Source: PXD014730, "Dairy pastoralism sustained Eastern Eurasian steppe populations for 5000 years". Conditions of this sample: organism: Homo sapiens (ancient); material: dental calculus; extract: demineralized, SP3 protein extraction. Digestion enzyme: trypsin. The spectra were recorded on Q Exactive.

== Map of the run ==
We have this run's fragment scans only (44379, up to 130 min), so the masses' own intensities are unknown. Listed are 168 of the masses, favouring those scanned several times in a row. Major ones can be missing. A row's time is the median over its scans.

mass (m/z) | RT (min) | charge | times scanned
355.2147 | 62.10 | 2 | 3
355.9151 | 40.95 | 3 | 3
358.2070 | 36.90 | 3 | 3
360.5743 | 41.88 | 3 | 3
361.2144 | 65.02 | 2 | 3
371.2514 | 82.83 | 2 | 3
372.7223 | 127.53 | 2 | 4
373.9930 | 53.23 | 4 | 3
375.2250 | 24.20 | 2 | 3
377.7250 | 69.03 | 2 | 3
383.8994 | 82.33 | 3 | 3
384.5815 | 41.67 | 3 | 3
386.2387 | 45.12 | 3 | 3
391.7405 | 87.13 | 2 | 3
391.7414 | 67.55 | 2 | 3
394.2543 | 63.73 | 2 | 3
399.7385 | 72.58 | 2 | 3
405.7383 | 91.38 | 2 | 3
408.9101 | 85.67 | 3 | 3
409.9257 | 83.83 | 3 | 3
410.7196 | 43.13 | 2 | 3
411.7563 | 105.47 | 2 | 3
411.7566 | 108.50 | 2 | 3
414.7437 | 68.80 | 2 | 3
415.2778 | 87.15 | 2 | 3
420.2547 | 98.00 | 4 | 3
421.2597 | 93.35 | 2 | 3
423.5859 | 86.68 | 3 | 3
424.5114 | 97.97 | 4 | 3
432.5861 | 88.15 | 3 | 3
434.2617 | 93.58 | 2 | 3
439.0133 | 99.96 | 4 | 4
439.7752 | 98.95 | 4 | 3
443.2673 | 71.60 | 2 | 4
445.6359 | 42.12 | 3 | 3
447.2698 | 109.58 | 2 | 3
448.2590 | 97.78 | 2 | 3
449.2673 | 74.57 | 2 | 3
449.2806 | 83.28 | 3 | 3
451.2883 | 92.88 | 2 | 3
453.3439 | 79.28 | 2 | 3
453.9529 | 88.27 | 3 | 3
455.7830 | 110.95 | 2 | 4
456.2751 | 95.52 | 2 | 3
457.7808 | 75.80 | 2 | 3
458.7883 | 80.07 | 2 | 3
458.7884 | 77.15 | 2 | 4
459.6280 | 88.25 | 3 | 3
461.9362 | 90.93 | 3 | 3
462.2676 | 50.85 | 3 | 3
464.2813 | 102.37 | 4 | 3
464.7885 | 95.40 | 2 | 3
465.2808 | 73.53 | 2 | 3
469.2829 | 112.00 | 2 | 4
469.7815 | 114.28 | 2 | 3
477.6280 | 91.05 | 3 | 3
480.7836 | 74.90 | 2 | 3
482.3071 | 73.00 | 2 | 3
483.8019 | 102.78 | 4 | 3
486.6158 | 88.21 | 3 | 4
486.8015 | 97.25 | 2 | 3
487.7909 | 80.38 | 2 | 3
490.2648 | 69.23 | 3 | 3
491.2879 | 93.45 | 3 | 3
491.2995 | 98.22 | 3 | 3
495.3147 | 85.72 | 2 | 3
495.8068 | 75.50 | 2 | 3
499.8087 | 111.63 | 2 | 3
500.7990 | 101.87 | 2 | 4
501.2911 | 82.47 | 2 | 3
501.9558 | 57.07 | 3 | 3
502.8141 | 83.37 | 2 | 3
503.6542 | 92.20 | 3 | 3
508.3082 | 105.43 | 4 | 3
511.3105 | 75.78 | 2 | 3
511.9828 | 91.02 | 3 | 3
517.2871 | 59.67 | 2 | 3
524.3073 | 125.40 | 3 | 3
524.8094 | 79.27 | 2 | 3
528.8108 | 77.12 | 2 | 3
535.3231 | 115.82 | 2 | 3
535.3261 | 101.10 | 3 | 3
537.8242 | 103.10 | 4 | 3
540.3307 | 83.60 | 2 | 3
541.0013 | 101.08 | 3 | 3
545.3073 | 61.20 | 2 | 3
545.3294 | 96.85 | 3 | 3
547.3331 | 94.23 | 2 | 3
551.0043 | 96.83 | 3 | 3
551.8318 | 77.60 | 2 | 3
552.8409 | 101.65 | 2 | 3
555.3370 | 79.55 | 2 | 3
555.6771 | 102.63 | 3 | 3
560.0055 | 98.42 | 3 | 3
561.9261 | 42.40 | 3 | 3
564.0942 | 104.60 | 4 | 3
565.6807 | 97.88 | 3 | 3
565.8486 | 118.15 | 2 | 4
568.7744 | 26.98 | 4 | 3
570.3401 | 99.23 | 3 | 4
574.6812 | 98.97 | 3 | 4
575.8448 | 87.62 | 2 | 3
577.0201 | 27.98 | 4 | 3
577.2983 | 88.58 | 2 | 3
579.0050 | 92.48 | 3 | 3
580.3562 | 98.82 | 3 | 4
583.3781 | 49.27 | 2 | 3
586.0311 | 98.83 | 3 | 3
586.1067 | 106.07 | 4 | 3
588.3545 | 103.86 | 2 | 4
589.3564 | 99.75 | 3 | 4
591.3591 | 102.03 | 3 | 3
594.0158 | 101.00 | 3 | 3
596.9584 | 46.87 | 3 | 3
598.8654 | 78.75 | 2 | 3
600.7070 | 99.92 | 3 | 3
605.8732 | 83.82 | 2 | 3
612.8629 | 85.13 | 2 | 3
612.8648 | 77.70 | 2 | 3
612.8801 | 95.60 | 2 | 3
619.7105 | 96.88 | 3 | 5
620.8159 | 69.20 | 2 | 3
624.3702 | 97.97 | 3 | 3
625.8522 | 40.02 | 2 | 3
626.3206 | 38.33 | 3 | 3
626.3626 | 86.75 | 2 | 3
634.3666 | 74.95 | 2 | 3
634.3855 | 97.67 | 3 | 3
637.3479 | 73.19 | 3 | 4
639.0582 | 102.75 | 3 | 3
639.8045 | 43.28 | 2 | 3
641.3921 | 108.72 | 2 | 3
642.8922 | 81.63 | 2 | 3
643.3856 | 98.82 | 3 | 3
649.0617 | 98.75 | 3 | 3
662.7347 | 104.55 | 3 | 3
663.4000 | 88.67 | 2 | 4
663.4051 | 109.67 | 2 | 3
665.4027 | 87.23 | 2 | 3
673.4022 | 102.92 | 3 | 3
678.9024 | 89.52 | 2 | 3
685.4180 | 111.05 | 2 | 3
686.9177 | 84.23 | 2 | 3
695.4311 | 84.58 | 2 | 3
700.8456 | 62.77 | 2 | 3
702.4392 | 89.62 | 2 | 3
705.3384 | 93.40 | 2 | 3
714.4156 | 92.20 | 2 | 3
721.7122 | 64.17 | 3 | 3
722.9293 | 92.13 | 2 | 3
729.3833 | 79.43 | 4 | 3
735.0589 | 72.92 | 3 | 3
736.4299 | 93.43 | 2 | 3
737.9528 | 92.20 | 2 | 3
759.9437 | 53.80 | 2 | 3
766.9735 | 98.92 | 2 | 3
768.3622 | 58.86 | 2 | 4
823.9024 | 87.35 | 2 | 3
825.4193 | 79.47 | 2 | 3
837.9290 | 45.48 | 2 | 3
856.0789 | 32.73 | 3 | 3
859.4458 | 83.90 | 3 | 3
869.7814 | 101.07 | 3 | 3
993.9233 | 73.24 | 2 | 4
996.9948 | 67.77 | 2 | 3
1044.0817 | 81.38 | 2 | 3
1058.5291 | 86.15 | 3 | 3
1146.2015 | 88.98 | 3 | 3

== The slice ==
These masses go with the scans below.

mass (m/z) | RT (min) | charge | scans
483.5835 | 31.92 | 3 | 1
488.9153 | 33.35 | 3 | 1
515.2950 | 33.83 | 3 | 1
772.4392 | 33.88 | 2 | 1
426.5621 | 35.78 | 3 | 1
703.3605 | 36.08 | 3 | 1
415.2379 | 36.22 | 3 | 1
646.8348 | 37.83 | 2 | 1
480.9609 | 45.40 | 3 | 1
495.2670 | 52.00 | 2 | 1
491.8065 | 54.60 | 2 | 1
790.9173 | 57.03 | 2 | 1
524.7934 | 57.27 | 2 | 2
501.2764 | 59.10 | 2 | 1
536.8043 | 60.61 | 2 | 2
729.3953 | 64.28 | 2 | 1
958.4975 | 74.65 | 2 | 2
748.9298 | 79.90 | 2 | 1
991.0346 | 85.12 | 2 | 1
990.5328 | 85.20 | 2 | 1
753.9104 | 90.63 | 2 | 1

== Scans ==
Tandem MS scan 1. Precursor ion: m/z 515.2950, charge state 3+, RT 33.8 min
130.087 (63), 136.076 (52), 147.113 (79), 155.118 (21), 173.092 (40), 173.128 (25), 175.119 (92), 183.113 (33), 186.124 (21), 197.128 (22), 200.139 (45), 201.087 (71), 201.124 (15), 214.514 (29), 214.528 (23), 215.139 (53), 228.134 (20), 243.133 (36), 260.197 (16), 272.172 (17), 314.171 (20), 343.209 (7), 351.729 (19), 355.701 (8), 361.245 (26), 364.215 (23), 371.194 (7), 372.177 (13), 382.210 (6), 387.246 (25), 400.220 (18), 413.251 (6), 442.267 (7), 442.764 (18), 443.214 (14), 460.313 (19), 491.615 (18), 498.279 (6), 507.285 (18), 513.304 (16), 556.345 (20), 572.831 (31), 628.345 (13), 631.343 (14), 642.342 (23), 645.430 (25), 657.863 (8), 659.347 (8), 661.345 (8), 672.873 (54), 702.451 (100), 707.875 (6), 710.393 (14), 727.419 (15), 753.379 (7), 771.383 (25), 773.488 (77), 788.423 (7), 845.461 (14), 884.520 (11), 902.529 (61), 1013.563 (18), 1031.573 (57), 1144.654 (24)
Fragment matches: none
ID: no peptide assigned

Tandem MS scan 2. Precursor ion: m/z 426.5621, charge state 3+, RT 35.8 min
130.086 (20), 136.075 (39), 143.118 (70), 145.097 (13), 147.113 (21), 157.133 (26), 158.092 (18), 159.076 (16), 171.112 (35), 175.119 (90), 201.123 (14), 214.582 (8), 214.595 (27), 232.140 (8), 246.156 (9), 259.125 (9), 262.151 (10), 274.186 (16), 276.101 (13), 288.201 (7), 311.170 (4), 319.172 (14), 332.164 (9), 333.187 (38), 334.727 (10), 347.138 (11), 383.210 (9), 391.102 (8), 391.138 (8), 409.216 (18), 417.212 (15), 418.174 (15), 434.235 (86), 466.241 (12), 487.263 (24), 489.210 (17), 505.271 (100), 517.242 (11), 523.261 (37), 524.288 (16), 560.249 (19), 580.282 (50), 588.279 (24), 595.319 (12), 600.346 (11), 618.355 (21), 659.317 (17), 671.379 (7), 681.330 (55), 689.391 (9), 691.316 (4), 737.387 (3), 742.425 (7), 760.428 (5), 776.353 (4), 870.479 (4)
Fragment matches: 175.119 = y1, 333.187 = y3, 434.235 = y4, 505.271 = y5, 618.355 = y6, 689.391 = y7, 760.428 = y8, 171.112 = b2, 517.242 = b6, 588.279 = b7, 659.317 = b8, 158.092 = y1-NH3, 417.212 = y4-NH3, 487.263 = y5-H2O, 600.346 = y6-H2O, 671.379 = y7-H2O, 742.425 = y8-H2O, 870.479 = y10-H2O, 595.319 = b8-CH4SO, 143.118 = a2, 159.076 = int(TG), 276.101 = int(AM[Oxidation]G), 347.138 = int(AAM[Oxidation]G)
ID: VAAM[Oxidation]GAAALATGTR isolated at M+1
Certainty: 0.99

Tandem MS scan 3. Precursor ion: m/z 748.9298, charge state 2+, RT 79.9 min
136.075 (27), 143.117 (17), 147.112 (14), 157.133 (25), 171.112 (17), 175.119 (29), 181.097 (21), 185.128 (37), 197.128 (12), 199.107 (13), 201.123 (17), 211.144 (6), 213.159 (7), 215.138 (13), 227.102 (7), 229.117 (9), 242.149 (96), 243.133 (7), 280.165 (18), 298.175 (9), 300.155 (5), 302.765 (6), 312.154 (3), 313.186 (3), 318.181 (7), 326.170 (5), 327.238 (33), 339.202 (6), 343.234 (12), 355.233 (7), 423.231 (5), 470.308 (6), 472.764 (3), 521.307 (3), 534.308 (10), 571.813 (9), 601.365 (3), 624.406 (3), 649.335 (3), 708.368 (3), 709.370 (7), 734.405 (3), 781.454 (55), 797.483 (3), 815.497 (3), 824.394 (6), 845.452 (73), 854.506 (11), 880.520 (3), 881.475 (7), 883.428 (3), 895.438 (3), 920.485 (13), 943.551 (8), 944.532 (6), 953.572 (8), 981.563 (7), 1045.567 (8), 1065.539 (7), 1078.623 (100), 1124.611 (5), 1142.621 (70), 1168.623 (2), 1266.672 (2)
Fragment matches: 175.119 = y1, 534.308 = y4, 649.335 = y5, 845.452 = y7, 423.231 = y7^2, 472.764 = y8^2, 1045.567 = y9, 1142.621 = y10, 571.813 = y10^2, 185.128 = b2, 242.149 = b3, 355.233 = b4, 470.308 = y4-CH4SO, 781.454 = y7-CH4SO, 880.520 = y8-CH4SO, 1078.623 = y10-CH4SO, 1124.611 = y10-H2O, 157.133 = a2, 327.238 = a4, 143.117 = int(GL-CO), 171.112 = int(GL), 181.097 = int(PT-H2O), 197.128 = int(VP), 199.107 = int(PT), 201.123 = int(TV), 211.144 = int(LP), 213.159 = int(LV), 229.117 = int(DL), 280.165 = int(PTV-H2O), 298.175 = int(PTV), 312.154 = int(PVD), 339.202 = int(AGLP)
ID: LAGLPTVPVDLVM[Oxidation]R
Certainty: 0.99

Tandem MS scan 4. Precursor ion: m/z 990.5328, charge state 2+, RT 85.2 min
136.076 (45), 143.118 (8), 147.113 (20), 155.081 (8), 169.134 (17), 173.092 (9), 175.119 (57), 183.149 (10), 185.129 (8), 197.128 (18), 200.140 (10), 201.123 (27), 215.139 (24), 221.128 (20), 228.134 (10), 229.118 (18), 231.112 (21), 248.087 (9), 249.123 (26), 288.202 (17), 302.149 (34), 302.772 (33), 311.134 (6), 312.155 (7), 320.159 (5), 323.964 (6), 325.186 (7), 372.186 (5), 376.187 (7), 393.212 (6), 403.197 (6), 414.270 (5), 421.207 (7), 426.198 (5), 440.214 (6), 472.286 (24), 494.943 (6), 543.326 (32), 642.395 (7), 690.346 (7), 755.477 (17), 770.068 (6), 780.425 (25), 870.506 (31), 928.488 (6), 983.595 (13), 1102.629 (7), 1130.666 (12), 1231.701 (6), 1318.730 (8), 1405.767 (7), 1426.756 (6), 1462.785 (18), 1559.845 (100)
Fragment matches: 175.119 = y1, 472.286 = y4, 543.326 = y5, 642.395 = y6, 755.477 = y7, 870.506 = y8, 983.595 = y9, 1130.666 = y10, 1231.701 = y11, 1318.730 = y12, 1405.767 = y13, 1462.785 = y14, 1559.845 = y15, 780.425 = y15^2, 249.123 = b2, 320.159 = b3, 421.207 = b4, 231.112 = b2-H2O, 302.149 = b3-H2O, 403.197 = b4-H2O, 221.128 = a2, 393.212 = a4, 155.081 = int(PG), 173.092 = int(TA), 201.123 = int(TV), 229.118 = int(ID), 376.187 = int(FID)
ID: FTATPGSSTFIDLVAPTVR
Certainty: 0.90

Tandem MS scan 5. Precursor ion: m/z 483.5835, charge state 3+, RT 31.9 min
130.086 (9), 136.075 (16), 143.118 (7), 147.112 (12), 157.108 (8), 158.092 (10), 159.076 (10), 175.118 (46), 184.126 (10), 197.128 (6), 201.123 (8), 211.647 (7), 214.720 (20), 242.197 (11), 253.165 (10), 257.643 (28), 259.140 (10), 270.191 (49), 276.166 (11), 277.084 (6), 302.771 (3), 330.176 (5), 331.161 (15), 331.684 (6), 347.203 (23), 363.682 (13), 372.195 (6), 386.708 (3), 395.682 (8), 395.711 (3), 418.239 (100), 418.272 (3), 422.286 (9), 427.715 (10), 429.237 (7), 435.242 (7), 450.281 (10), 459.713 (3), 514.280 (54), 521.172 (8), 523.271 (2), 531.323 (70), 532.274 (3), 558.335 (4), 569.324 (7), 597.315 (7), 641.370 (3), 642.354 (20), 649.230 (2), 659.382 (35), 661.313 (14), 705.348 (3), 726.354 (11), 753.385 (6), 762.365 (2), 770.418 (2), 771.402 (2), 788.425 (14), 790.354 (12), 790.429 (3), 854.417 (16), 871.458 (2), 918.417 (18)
Fragment matches: 175.118 = y1, 276.166 = y2, 347.203 = y3, 418.239 = y4, 531.323 = y5, 659.382 = y6, 788.425 = y7, 270.191 = b2, 184.126 = b3^2, 514.280 = b4, 257.643 = b4^2, 661.313 = b5, 331.161 = b5^2, 790.354 = b6, 395.682 = b6^2, 918.417 = b7, 459.713 = b7^2, 157.108 = y1-H2O, 158.092 = y1-NH3, 259.140 = y2-NH3, 330.176 = y3-NH3, 641.370 = y6-H2O, 642.354 = y6-NH3, 770.418 = y7-H2O, 771.402 = y7-NH3, 871.458 = y8-CH4SO, 253.165 = b2-NH3, 450.281 = b4-CH4SO, 597.315 = b5-CH4SO, 726.354 = b6-CH4SO, 854.417 = b7-CH4SO, 242.197 = a2, 762.365 = a6, 277.084 = int(M[Oxidation]E), 521.172 = int(PM[Oxidation]M[Oxidation]E), 649.230 = int(PM[Oxidation]M[Oxidation]EQ)
ID: RLPM[Oxidation]M[Oxidation]EQIAATR
Certainty: 0.99

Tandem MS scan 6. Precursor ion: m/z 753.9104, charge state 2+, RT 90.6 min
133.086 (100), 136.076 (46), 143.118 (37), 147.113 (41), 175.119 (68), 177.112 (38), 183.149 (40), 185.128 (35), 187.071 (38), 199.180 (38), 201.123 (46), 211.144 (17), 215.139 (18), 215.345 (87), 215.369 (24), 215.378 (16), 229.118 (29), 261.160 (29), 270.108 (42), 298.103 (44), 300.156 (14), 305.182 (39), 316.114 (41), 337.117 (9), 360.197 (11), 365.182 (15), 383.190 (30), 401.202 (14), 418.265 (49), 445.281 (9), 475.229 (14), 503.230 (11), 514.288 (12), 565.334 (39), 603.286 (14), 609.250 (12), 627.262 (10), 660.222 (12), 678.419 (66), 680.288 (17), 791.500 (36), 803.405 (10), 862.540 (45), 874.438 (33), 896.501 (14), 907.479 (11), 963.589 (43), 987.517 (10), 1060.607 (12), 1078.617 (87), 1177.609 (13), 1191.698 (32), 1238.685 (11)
Fragment matches: 147.113 = y1, 305.182 = y3, 418.265 = y4, 565.334 = y5, 678.419 = y6, 791.500 = y7, 862.540 = y8, 963.589 = y9, 1078.617 = y10, 1191.698 = y11, 187.071 = b2, 316.114 = b3, 1060.607 = y10-H2O, 298.103 = b3-H2O, 627.262 = b6-H2O, 300.156 = int(GEL), 401.202 = int(LDTA), 445.281 = int(AILF)
ID: EGELDTAILFLASK
Certainty: 0.99

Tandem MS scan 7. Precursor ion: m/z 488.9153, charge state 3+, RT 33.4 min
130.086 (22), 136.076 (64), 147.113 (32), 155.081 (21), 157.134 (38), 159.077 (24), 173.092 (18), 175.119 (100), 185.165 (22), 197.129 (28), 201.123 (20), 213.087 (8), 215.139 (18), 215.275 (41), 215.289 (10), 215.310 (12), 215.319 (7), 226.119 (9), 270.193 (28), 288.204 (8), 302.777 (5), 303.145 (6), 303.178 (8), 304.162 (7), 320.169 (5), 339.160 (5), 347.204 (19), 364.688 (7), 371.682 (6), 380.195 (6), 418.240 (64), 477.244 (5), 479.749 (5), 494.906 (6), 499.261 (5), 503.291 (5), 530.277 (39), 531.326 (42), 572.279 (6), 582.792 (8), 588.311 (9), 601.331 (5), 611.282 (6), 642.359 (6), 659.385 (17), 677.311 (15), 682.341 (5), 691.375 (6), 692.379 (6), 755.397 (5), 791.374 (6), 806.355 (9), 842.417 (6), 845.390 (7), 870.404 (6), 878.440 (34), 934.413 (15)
Against scan 5, the neutral mass is about 16.00 Da heavier. Shared peaks include scan 5's b2, y1, y3, y4, y5 and y6. Shifted by that mass, divided by the ion's charge: that scan's b4 to 530.277, b5 to 677.311, b5^2 to 339.160, b6 to 806.355, b7 to 934.413.
Fragment matches: 175.119 = y1, 347.204 = y3, 418.240 = y4, 531.326 = y5, 659.385 = y6, 270.193 = b2, 530.277 = b4, 677.311 = b5, 339.160 = b5^2, 806.355 = b6, 934.413 = b7, 642.359 = y6-NH3
ID: RLPM[Dioxidation]M[Oxidation]EQIAATR
Certainty: 0.85

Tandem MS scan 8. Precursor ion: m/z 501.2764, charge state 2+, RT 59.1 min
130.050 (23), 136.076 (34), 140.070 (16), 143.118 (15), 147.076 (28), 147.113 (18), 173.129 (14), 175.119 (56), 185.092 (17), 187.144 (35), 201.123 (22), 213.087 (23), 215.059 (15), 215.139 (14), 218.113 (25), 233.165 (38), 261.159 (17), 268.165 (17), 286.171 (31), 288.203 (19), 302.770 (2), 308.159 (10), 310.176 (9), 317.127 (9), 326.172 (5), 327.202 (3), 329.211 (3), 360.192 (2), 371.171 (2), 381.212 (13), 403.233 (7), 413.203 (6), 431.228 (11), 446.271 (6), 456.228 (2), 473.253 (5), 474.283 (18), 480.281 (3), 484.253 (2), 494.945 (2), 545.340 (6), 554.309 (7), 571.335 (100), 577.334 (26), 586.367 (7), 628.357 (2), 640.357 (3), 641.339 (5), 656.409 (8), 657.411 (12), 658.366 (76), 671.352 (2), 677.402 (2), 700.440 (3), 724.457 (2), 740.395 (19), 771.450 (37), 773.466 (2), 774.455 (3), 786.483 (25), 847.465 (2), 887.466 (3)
Fragment matches: 175.119 = y1, 288.203 = y2, 474.283 = y3, 571.335 = y4, 286.171 = y4^2, 658.366 = y5, 771.450 = y6, 554.309 = y4-NH3, 640.357 = y5-H2O, 641.339 = y5-NH3, 213.087 = b2-H2O, 326.172 = b3-H2O, 413.203 = b4-H2O, 173.129 = int(IS-CO), 185.092 = int(SP), 187.144 = int(TI-CO), 201.123 = int(IS), 215.139 = int(TI), 371.171 = int(SPW), 484.253 = int(ISPW)
ID: ETISPWLR
Certainty: 0.98

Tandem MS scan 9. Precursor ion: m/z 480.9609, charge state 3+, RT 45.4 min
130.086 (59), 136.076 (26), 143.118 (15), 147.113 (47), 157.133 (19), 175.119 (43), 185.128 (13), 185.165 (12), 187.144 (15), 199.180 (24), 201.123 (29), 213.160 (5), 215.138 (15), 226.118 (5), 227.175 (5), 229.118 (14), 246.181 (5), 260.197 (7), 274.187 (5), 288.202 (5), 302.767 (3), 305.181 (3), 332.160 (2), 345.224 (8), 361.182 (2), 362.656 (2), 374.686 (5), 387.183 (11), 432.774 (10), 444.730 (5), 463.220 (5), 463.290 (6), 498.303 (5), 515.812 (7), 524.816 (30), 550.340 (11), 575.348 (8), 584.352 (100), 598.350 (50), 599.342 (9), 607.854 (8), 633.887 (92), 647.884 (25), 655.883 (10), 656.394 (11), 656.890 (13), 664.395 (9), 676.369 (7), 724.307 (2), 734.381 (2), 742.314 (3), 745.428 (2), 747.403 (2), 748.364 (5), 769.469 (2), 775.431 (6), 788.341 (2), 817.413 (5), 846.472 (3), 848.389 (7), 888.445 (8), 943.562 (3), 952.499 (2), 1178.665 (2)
Fragment matches: 147.113 = y1, 246.181 = y2, 943.562 = y8, 550.340 = y9^2, 607.854 = y10^2, 664.395 = y11^2, 227.175 = b2, 498.303 = b4, 432.774 = b7^2, 524.816 = b9^2, 598.350 = b10^2, 647.884 = b11^2, 130.086 = y1-NH3, 599.342 = y10-NH3^2, 655.883 = y11-NH3^2, 515.812 = b9-H2O^2, 1178.665 = b10-NH3, 199.180 = a2, 332.160 = int(PSF)
ID: LIDRPLRPSFVK
Certainty: 0.99

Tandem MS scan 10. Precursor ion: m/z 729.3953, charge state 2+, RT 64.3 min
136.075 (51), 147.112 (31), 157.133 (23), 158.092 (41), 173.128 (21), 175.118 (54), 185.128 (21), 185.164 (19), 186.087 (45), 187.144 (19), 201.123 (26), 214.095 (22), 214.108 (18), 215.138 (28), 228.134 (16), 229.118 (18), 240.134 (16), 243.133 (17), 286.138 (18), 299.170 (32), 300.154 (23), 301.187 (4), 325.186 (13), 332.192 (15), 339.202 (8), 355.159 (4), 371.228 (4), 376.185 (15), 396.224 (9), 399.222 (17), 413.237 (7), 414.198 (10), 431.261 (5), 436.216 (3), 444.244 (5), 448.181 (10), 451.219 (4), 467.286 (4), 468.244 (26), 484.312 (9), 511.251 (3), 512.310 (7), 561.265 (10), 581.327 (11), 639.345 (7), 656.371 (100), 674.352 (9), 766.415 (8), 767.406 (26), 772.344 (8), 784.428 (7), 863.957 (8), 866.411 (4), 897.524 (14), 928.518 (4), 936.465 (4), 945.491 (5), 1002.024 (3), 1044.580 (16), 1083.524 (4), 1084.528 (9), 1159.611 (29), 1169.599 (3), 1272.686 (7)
Fragment matches: 147.112 = y1, 332.192 = y3, 431.261 = y4, 656.371 = y7, 784.428 = y8, 1044.580 = y10, 1159.611 = y11, 1272.686 = y12, 186.087 = b2, 299.170 = b3, 414.198 = b4, 561.265 = b5, 674.352 = b6, 639.345 = y7-NH3, 767.406 = y8-NH3, 158.092 = a2, 228.134 = int(GAV), 300.154 = int(AID), 325.186 = int(PGAV), 339.202 = int(LQP), 376.185 = int(IDF), 396.224 = int(LQPG)
ID: NAIDFLQPGAVANK
Certainty: 0.99

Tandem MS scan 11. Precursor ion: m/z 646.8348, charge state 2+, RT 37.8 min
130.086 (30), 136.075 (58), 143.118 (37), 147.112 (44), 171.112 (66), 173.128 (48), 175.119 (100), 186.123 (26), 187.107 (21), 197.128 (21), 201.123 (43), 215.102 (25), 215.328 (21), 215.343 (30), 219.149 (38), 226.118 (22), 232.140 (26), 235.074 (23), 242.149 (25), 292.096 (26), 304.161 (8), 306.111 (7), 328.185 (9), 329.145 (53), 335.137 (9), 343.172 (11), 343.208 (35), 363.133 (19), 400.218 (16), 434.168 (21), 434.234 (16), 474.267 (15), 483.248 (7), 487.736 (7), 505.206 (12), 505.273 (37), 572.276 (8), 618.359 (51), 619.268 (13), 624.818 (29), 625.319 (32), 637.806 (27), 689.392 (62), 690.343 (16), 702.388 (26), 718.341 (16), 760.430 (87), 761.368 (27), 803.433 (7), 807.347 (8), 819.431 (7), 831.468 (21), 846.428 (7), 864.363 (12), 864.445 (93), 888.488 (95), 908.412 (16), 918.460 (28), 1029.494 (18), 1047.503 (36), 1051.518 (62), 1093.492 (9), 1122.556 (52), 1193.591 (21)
Fragment matches: 175.119 = y1, 434.234 = y4, 505.273 = y5, 618.359 = y6, 689.392 = y7, 760.430 = y8, 831.468 = y9, 888.488 = y10, 1051.518 = y11, 1122.556 = y12, 1193.591 = y13, 171.112 = b2, 242.149 = b3, 143.118 = a2, 292.096 = int(AM[Dioxidation]G), 306.111 = int(AAM[Dioxidation]), 363.133 = int(AAM[Dioxidation]G)
ID: VAAM[Dioxidation]GAAALATGTR
Certainty: 0.90

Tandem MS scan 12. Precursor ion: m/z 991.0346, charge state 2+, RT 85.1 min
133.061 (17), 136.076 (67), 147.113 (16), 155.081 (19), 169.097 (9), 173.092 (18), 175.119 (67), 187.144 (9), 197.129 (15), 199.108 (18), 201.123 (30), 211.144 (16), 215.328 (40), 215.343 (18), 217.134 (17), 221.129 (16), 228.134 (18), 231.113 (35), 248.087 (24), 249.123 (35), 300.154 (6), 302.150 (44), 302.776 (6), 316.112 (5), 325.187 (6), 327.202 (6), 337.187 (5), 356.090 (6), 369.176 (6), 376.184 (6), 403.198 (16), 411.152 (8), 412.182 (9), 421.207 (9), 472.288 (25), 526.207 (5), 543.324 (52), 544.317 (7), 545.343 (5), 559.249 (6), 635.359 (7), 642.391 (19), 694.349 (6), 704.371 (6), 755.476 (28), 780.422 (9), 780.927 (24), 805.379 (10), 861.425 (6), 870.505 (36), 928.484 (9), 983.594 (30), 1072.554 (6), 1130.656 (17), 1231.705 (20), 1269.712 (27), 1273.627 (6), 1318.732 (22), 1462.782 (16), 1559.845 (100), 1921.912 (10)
Fragment matches: 175.119 = y1, 472.288 = y4, 543.324 = y5, 642.391 = y6, 755.476 = y7, 870.505 = y8, 983.594 = y9, 1130.656 = y10, 1231.705 = y11, 1318.732 = y12, 1462.782 = y14, 1559.845 = y15, 780.422 = y15^2, 249.123 = b2, 421.207 = b4, 231.113 = b2-H2O, 302.150 = b3-H2O, 403.198 = b4-H2O, 221.129 = a2, 155.081 = int(PG), 169.097 = int(AP), 173.092 = int(TA), 199.108 = int(TP), 201.123 = int(TV), 376.184 = int(FID), 780.927 = y15^2 iso1
ID: FTATPGSSTFIDLVAPTVR isolated at M+1
Certainty: 0.99

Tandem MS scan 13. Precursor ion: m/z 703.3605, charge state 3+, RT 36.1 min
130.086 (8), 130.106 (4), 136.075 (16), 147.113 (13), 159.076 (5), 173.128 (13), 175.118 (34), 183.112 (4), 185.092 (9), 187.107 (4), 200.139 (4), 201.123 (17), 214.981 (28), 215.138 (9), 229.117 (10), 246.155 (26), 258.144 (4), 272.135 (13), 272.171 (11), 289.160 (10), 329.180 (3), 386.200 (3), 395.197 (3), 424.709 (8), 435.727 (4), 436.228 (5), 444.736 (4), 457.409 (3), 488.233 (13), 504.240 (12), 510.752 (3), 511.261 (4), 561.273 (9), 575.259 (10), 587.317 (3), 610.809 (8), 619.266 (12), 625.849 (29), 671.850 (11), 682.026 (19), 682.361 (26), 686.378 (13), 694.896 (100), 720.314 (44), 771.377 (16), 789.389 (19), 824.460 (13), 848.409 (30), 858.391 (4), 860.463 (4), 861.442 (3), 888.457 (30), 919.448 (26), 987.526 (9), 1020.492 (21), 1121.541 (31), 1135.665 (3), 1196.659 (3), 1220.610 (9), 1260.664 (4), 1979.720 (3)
Fragment matches: 175.118 = y1, 246.155 = y2, 504.240 = y4, 619.266 = y5, 720.314 = y6, 848.409 = y7, 424.709 = y7^2, 919.448 = y8, 1020.492 = y9, 510.752 = y9^2, 1121.541 = y10, 561.273 = y10^2, 1220.610 = y11, 610.809 = y11^2, 575.259 = b5, 789.389 = b7, 395.197 = b7^2, 888.457 = b8, 444.736 = b8^2, 987.526 = b9, 1260.664 = b12, 511.261 = b5-CH4SO, 771.377 = b7-H2O, 824.460 = b8-CH4SO, 435.727 = b8-H2O^2, 1196.659 = b12-CH4SO, 860.463 = a8, 682.026 = prec-CH4SO^3, 173.128 = int(TV-CO), 183.112 = int(TV-H2O), 200.139 = int(AK), 201.123 = int(TV), 215.138 = int(IT), 229.117 = int(DI), 682.361 = prec-CH4SO^3 iso1
ID: VRGM[Oxidation]DITVVTTAKTDEEAR
Certainty: 0.99

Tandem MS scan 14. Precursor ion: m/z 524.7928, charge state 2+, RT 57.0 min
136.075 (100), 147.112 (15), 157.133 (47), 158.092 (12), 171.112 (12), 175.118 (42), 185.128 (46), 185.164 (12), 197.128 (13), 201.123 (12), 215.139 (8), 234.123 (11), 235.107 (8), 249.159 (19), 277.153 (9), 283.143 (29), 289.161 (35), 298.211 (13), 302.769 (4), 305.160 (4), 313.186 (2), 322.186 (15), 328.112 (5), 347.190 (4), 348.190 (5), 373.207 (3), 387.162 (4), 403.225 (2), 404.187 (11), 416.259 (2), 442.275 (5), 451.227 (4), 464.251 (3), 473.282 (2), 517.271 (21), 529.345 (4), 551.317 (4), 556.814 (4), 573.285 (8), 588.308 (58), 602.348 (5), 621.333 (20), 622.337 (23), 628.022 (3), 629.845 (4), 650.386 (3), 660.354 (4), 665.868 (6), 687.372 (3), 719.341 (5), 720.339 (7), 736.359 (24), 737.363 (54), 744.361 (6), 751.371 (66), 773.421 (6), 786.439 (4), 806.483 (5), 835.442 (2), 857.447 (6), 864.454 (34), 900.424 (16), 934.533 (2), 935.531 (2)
Fragment matches: 175.118 = y1, 289.161 = y3, 404.187 = y4, 517.271 = y5, 588.308 = y6, 751.371 = y7, 864.454 = y8, 185.128 = b2, 298.211 = b3, 158.092 = y1-NH3, 387.162 = y4-NH3, 157.133 = a2, 235.107 = int(YA), 249.159 = int(LY-CO), 277.153 = int(LY), 348.190 = int(LYA), 136.075 = immonium Y
ID: ALLYAIN[Deamidated]GGR
Certainty: 0.99

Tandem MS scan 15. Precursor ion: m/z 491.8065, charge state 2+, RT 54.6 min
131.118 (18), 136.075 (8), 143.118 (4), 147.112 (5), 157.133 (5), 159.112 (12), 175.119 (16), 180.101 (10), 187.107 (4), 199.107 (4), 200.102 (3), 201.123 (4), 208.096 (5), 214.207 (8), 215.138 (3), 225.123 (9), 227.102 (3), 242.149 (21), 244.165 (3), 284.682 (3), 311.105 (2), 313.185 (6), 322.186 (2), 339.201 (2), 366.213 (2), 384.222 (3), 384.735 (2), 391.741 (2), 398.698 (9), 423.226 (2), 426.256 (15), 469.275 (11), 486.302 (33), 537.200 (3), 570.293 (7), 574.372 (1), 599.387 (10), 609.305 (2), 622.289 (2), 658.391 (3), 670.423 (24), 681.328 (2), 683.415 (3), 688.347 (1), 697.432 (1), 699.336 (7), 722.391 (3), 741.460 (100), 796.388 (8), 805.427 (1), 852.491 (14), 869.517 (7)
Fragment matches: 175.119 = y1, 486.302 = y4, 599.387 = y5, 670.423 = y6, 741.460 = y7, 869.517 = y8, 242.149 = b2, 313.185 = b3, 384.222 = b4, 469.275 = y4-NH3, 852.491 = y8-NH3, 426.256 = y8-H2O^2, 225.123 = b2-NH3, 366.213 = b4-H2O, 199.107 = int(PT), 200.102 = int(QA), 215.138 = int(TL)
ID: IQAALPTLR
Certainty: 0.99

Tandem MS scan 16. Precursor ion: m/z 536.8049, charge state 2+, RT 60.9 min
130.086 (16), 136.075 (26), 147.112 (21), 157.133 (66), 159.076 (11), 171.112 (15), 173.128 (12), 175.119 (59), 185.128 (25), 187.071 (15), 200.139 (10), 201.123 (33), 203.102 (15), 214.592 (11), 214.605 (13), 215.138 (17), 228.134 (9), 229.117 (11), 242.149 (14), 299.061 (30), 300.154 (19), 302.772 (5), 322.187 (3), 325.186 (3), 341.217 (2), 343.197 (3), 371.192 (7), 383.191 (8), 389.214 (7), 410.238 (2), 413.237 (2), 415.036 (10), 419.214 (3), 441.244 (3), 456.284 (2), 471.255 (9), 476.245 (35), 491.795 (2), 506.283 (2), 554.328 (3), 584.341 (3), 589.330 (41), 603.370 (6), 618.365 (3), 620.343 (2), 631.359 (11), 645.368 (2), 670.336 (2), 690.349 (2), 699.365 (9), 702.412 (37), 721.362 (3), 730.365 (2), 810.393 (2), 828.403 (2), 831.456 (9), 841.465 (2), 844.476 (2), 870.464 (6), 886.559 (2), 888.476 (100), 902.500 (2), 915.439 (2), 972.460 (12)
Fragment matches: 175.119 = y1, 389.214 = y3, 476.245 = y4, 589.330 = y5, 702.412 = y6, 831.456 = y7, 888.476 = y8, 185.128 = b2, 242.149 = b3, 371.192 = b4, 343.197 = y6-NH3^2, 870.464 = y8-H2O, 157.133 = a2, 159.076 = int(GE-CO), 171.112 = int(LG), 173.128 = int(LS-CO), 187.071 = int(GE), 201.123 = int(LS), 300.154 = int(LGE), 413.237 = int(LGEL)
ID: ALGELLSVDR
Certainty: 0.99

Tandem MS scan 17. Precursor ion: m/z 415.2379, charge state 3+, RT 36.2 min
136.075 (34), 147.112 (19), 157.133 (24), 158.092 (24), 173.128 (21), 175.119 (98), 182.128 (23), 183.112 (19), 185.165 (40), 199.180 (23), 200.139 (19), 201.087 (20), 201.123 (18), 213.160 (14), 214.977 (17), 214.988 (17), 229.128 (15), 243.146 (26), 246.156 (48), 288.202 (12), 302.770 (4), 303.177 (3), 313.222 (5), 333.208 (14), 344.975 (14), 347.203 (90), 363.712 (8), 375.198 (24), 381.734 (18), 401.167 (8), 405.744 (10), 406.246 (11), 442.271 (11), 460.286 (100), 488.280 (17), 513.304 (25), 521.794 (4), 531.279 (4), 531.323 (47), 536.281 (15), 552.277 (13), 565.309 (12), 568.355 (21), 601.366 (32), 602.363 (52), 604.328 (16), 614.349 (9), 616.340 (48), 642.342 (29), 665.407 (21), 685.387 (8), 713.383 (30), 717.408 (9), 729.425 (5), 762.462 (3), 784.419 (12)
Fragment matches: 175.119 = y1, 246.156 = y2, 347.203 = y3, 460.286 = y4, 531.323 = y5, 602.363 = y6, 313.222 = b3, 513.304 = b5, 642.342 = b6, 713.383 = b7, 784.419 = b8, 158.092 = y1-NH3, 229.128 = y2-NH3, 614.349 = a6, 685.387 = a7, 201.087 = int(AE), 401.167 = int(AEAE)
ID: KIAEAEAALTAR
Certainty: 0.98

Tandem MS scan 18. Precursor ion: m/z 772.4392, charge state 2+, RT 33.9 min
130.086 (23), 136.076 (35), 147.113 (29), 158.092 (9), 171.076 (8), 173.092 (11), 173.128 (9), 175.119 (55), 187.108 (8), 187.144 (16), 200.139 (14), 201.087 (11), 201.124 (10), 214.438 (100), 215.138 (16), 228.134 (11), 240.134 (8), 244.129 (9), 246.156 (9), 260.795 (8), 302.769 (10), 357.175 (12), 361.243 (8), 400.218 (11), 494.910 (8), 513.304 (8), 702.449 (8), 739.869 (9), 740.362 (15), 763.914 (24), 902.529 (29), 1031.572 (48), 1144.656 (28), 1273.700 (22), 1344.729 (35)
Fragment matches: none
ID: no confident match

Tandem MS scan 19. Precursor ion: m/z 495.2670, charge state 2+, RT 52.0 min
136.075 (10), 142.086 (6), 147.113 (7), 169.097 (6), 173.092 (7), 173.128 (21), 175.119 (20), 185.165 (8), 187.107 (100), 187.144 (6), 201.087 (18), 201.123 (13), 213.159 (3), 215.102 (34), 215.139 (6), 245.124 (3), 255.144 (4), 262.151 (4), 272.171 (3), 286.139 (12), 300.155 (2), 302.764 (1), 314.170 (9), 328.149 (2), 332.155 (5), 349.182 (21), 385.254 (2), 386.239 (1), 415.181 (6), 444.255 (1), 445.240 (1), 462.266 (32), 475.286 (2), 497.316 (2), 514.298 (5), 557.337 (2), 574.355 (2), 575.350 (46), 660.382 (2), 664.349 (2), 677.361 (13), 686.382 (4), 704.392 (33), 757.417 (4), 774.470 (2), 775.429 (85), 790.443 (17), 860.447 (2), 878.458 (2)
Fragment matches: 175.119 = y1, 262.151 = y2, 349.182 = y3, 462.266 = y4, 575.350 = y5, 704.392 = y6, 775.429 = y7, 215.102 = b2, 286.139 = b3, 415.181 = b4, 245.124 = y2-NH3, 332.155 = y3-NH3, 444.255 = y4-H2O, 445.240 = y4-NH3, 557.337 = y5-H2O, 686.382 = y6-H2O, 757.417 = y7-H2O, 187.107 = a2, 173.092 = int(AE-CO), 173.128 = int(IS-CO), 201.087 = int(AE), 201.123 = int(IS), 300.155 = int(VAE), 314.170 = int(AEL)
ID: DVAELISSR
Certainty: 0.99

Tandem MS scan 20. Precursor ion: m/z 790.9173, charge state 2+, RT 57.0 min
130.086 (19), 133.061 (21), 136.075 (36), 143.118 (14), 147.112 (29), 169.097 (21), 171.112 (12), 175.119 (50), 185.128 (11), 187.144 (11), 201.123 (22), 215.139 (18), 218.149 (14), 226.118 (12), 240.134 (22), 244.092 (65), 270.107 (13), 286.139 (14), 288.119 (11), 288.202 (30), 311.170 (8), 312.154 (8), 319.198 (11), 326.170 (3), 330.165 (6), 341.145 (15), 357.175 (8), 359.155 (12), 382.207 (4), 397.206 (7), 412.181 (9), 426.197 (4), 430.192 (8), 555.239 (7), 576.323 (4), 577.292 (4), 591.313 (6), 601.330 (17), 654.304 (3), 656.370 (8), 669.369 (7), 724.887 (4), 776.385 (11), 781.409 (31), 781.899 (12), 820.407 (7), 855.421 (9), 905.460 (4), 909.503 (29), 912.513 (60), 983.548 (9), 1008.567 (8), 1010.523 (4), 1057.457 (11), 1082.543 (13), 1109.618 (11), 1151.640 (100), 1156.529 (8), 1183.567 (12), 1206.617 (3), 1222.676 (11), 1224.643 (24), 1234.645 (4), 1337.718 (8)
Fragment matches: 147.112 = y1, 218.149 = y2, 319.198 = y3, 781.409 = y7, 909.503 = y8, 1008.567 = y9, 1109.618 = y10, 1224.643 = y11, 1337.718 = y12, 669.369 = y12^2, 244.092 = b2, 357.175 = b3, 130.086 = y1-NH3, 201.123 = y2-NH3, 382.207 = y7-H2O^2, 724.887 = y13-NH3^2, 555.239 = b5-H2O, 654.304 = b6-H2O, 781.899 = prec-H2O^2, 312.154 = int(IDT-H2O), 330.165 = int(IDT), 136.075 = immonium Y
ID: DQIDTVKGYLETAK
Certainty: 0.99

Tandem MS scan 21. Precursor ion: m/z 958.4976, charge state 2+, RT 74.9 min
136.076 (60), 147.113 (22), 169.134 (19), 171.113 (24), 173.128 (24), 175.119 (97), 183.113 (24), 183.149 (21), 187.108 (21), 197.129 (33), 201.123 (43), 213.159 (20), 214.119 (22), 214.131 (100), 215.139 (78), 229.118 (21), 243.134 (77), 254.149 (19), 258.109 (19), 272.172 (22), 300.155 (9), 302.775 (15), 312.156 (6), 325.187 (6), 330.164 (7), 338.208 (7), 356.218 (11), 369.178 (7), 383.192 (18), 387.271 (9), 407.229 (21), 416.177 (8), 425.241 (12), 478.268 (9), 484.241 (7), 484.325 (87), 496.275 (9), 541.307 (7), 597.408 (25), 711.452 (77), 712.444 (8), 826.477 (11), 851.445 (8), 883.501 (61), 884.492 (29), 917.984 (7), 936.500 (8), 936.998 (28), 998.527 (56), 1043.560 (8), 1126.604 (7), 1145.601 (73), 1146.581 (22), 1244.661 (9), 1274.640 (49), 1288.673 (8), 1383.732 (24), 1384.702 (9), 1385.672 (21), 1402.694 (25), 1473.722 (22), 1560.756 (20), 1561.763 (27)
Fragment matches: 175.119 = y1, 387.271 = y3, 484.325 = y4, 597.408 = y5, 711.452 = y6, 826.477 = y7, 883.501 = y8, 998.527 = y9, 1145.601 = y10, 1274.640 = y11, 1402.694 = y12, 1473.722 = y13, 1560.756 = y14, 243.134 = b2, 356.218 = b3, 1385.672 = y12-NH3, 338.208 = b3-H2O, 425.241 = b4-H2O, 496.275 = b5-H2O, 215.139 = a2, 173.128 = int(LS-CO), 183.113 = int(LS-H2O), 201.123 = int(LS), 213.159 = int(IV), 258.109 = int(QE), 325.187 = int(NLP), 416.177 = int(SAQE), 1561.763 = y14 iso1
ID: EILSAQEFDGDNLPIVR
Certainty: 0.99

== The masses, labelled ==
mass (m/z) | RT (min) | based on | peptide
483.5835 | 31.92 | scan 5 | RLPM[Oxidation]M[Oxidation]EQIAATR
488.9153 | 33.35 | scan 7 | RLPM[Dioxidation]M[Oxidation]EQIAATR
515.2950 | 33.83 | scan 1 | unknown
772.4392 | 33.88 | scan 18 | unknown
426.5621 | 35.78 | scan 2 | VAAM[Oxidation]GAAALATGTR isolated at M+1
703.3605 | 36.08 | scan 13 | VRGM[Oxidation]DITVVTTAKTDEEAR
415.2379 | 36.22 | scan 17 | KIAEAEAALTAR
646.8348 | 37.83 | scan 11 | VAAM[Dioxidation]GAAALATGTR
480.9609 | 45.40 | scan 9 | LIDRPLRPSFVK
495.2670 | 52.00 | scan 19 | DVAELISSR
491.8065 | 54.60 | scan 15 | IQAALPTLR
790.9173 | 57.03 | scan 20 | DQIDTVKGYLETAK
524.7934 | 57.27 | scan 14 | ALLYAIN[Deamidated]GGR
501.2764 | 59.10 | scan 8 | ETISPWLR
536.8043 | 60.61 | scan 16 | ALGELLSVDR
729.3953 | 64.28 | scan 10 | NAIDFLQPGAVANK
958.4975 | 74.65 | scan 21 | EILSAQEFDGDNLPIVR
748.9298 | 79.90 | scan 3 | LAGLPTVPVDLVM[Oxidation]R
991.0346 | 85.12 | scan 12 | FTATPGSSTFIDLVAPTVR isolated at M+1
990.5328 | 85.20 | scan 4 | FTATPGSSTFIDLVAPTVR
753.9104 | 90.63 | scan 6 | EGELDTAILFLASK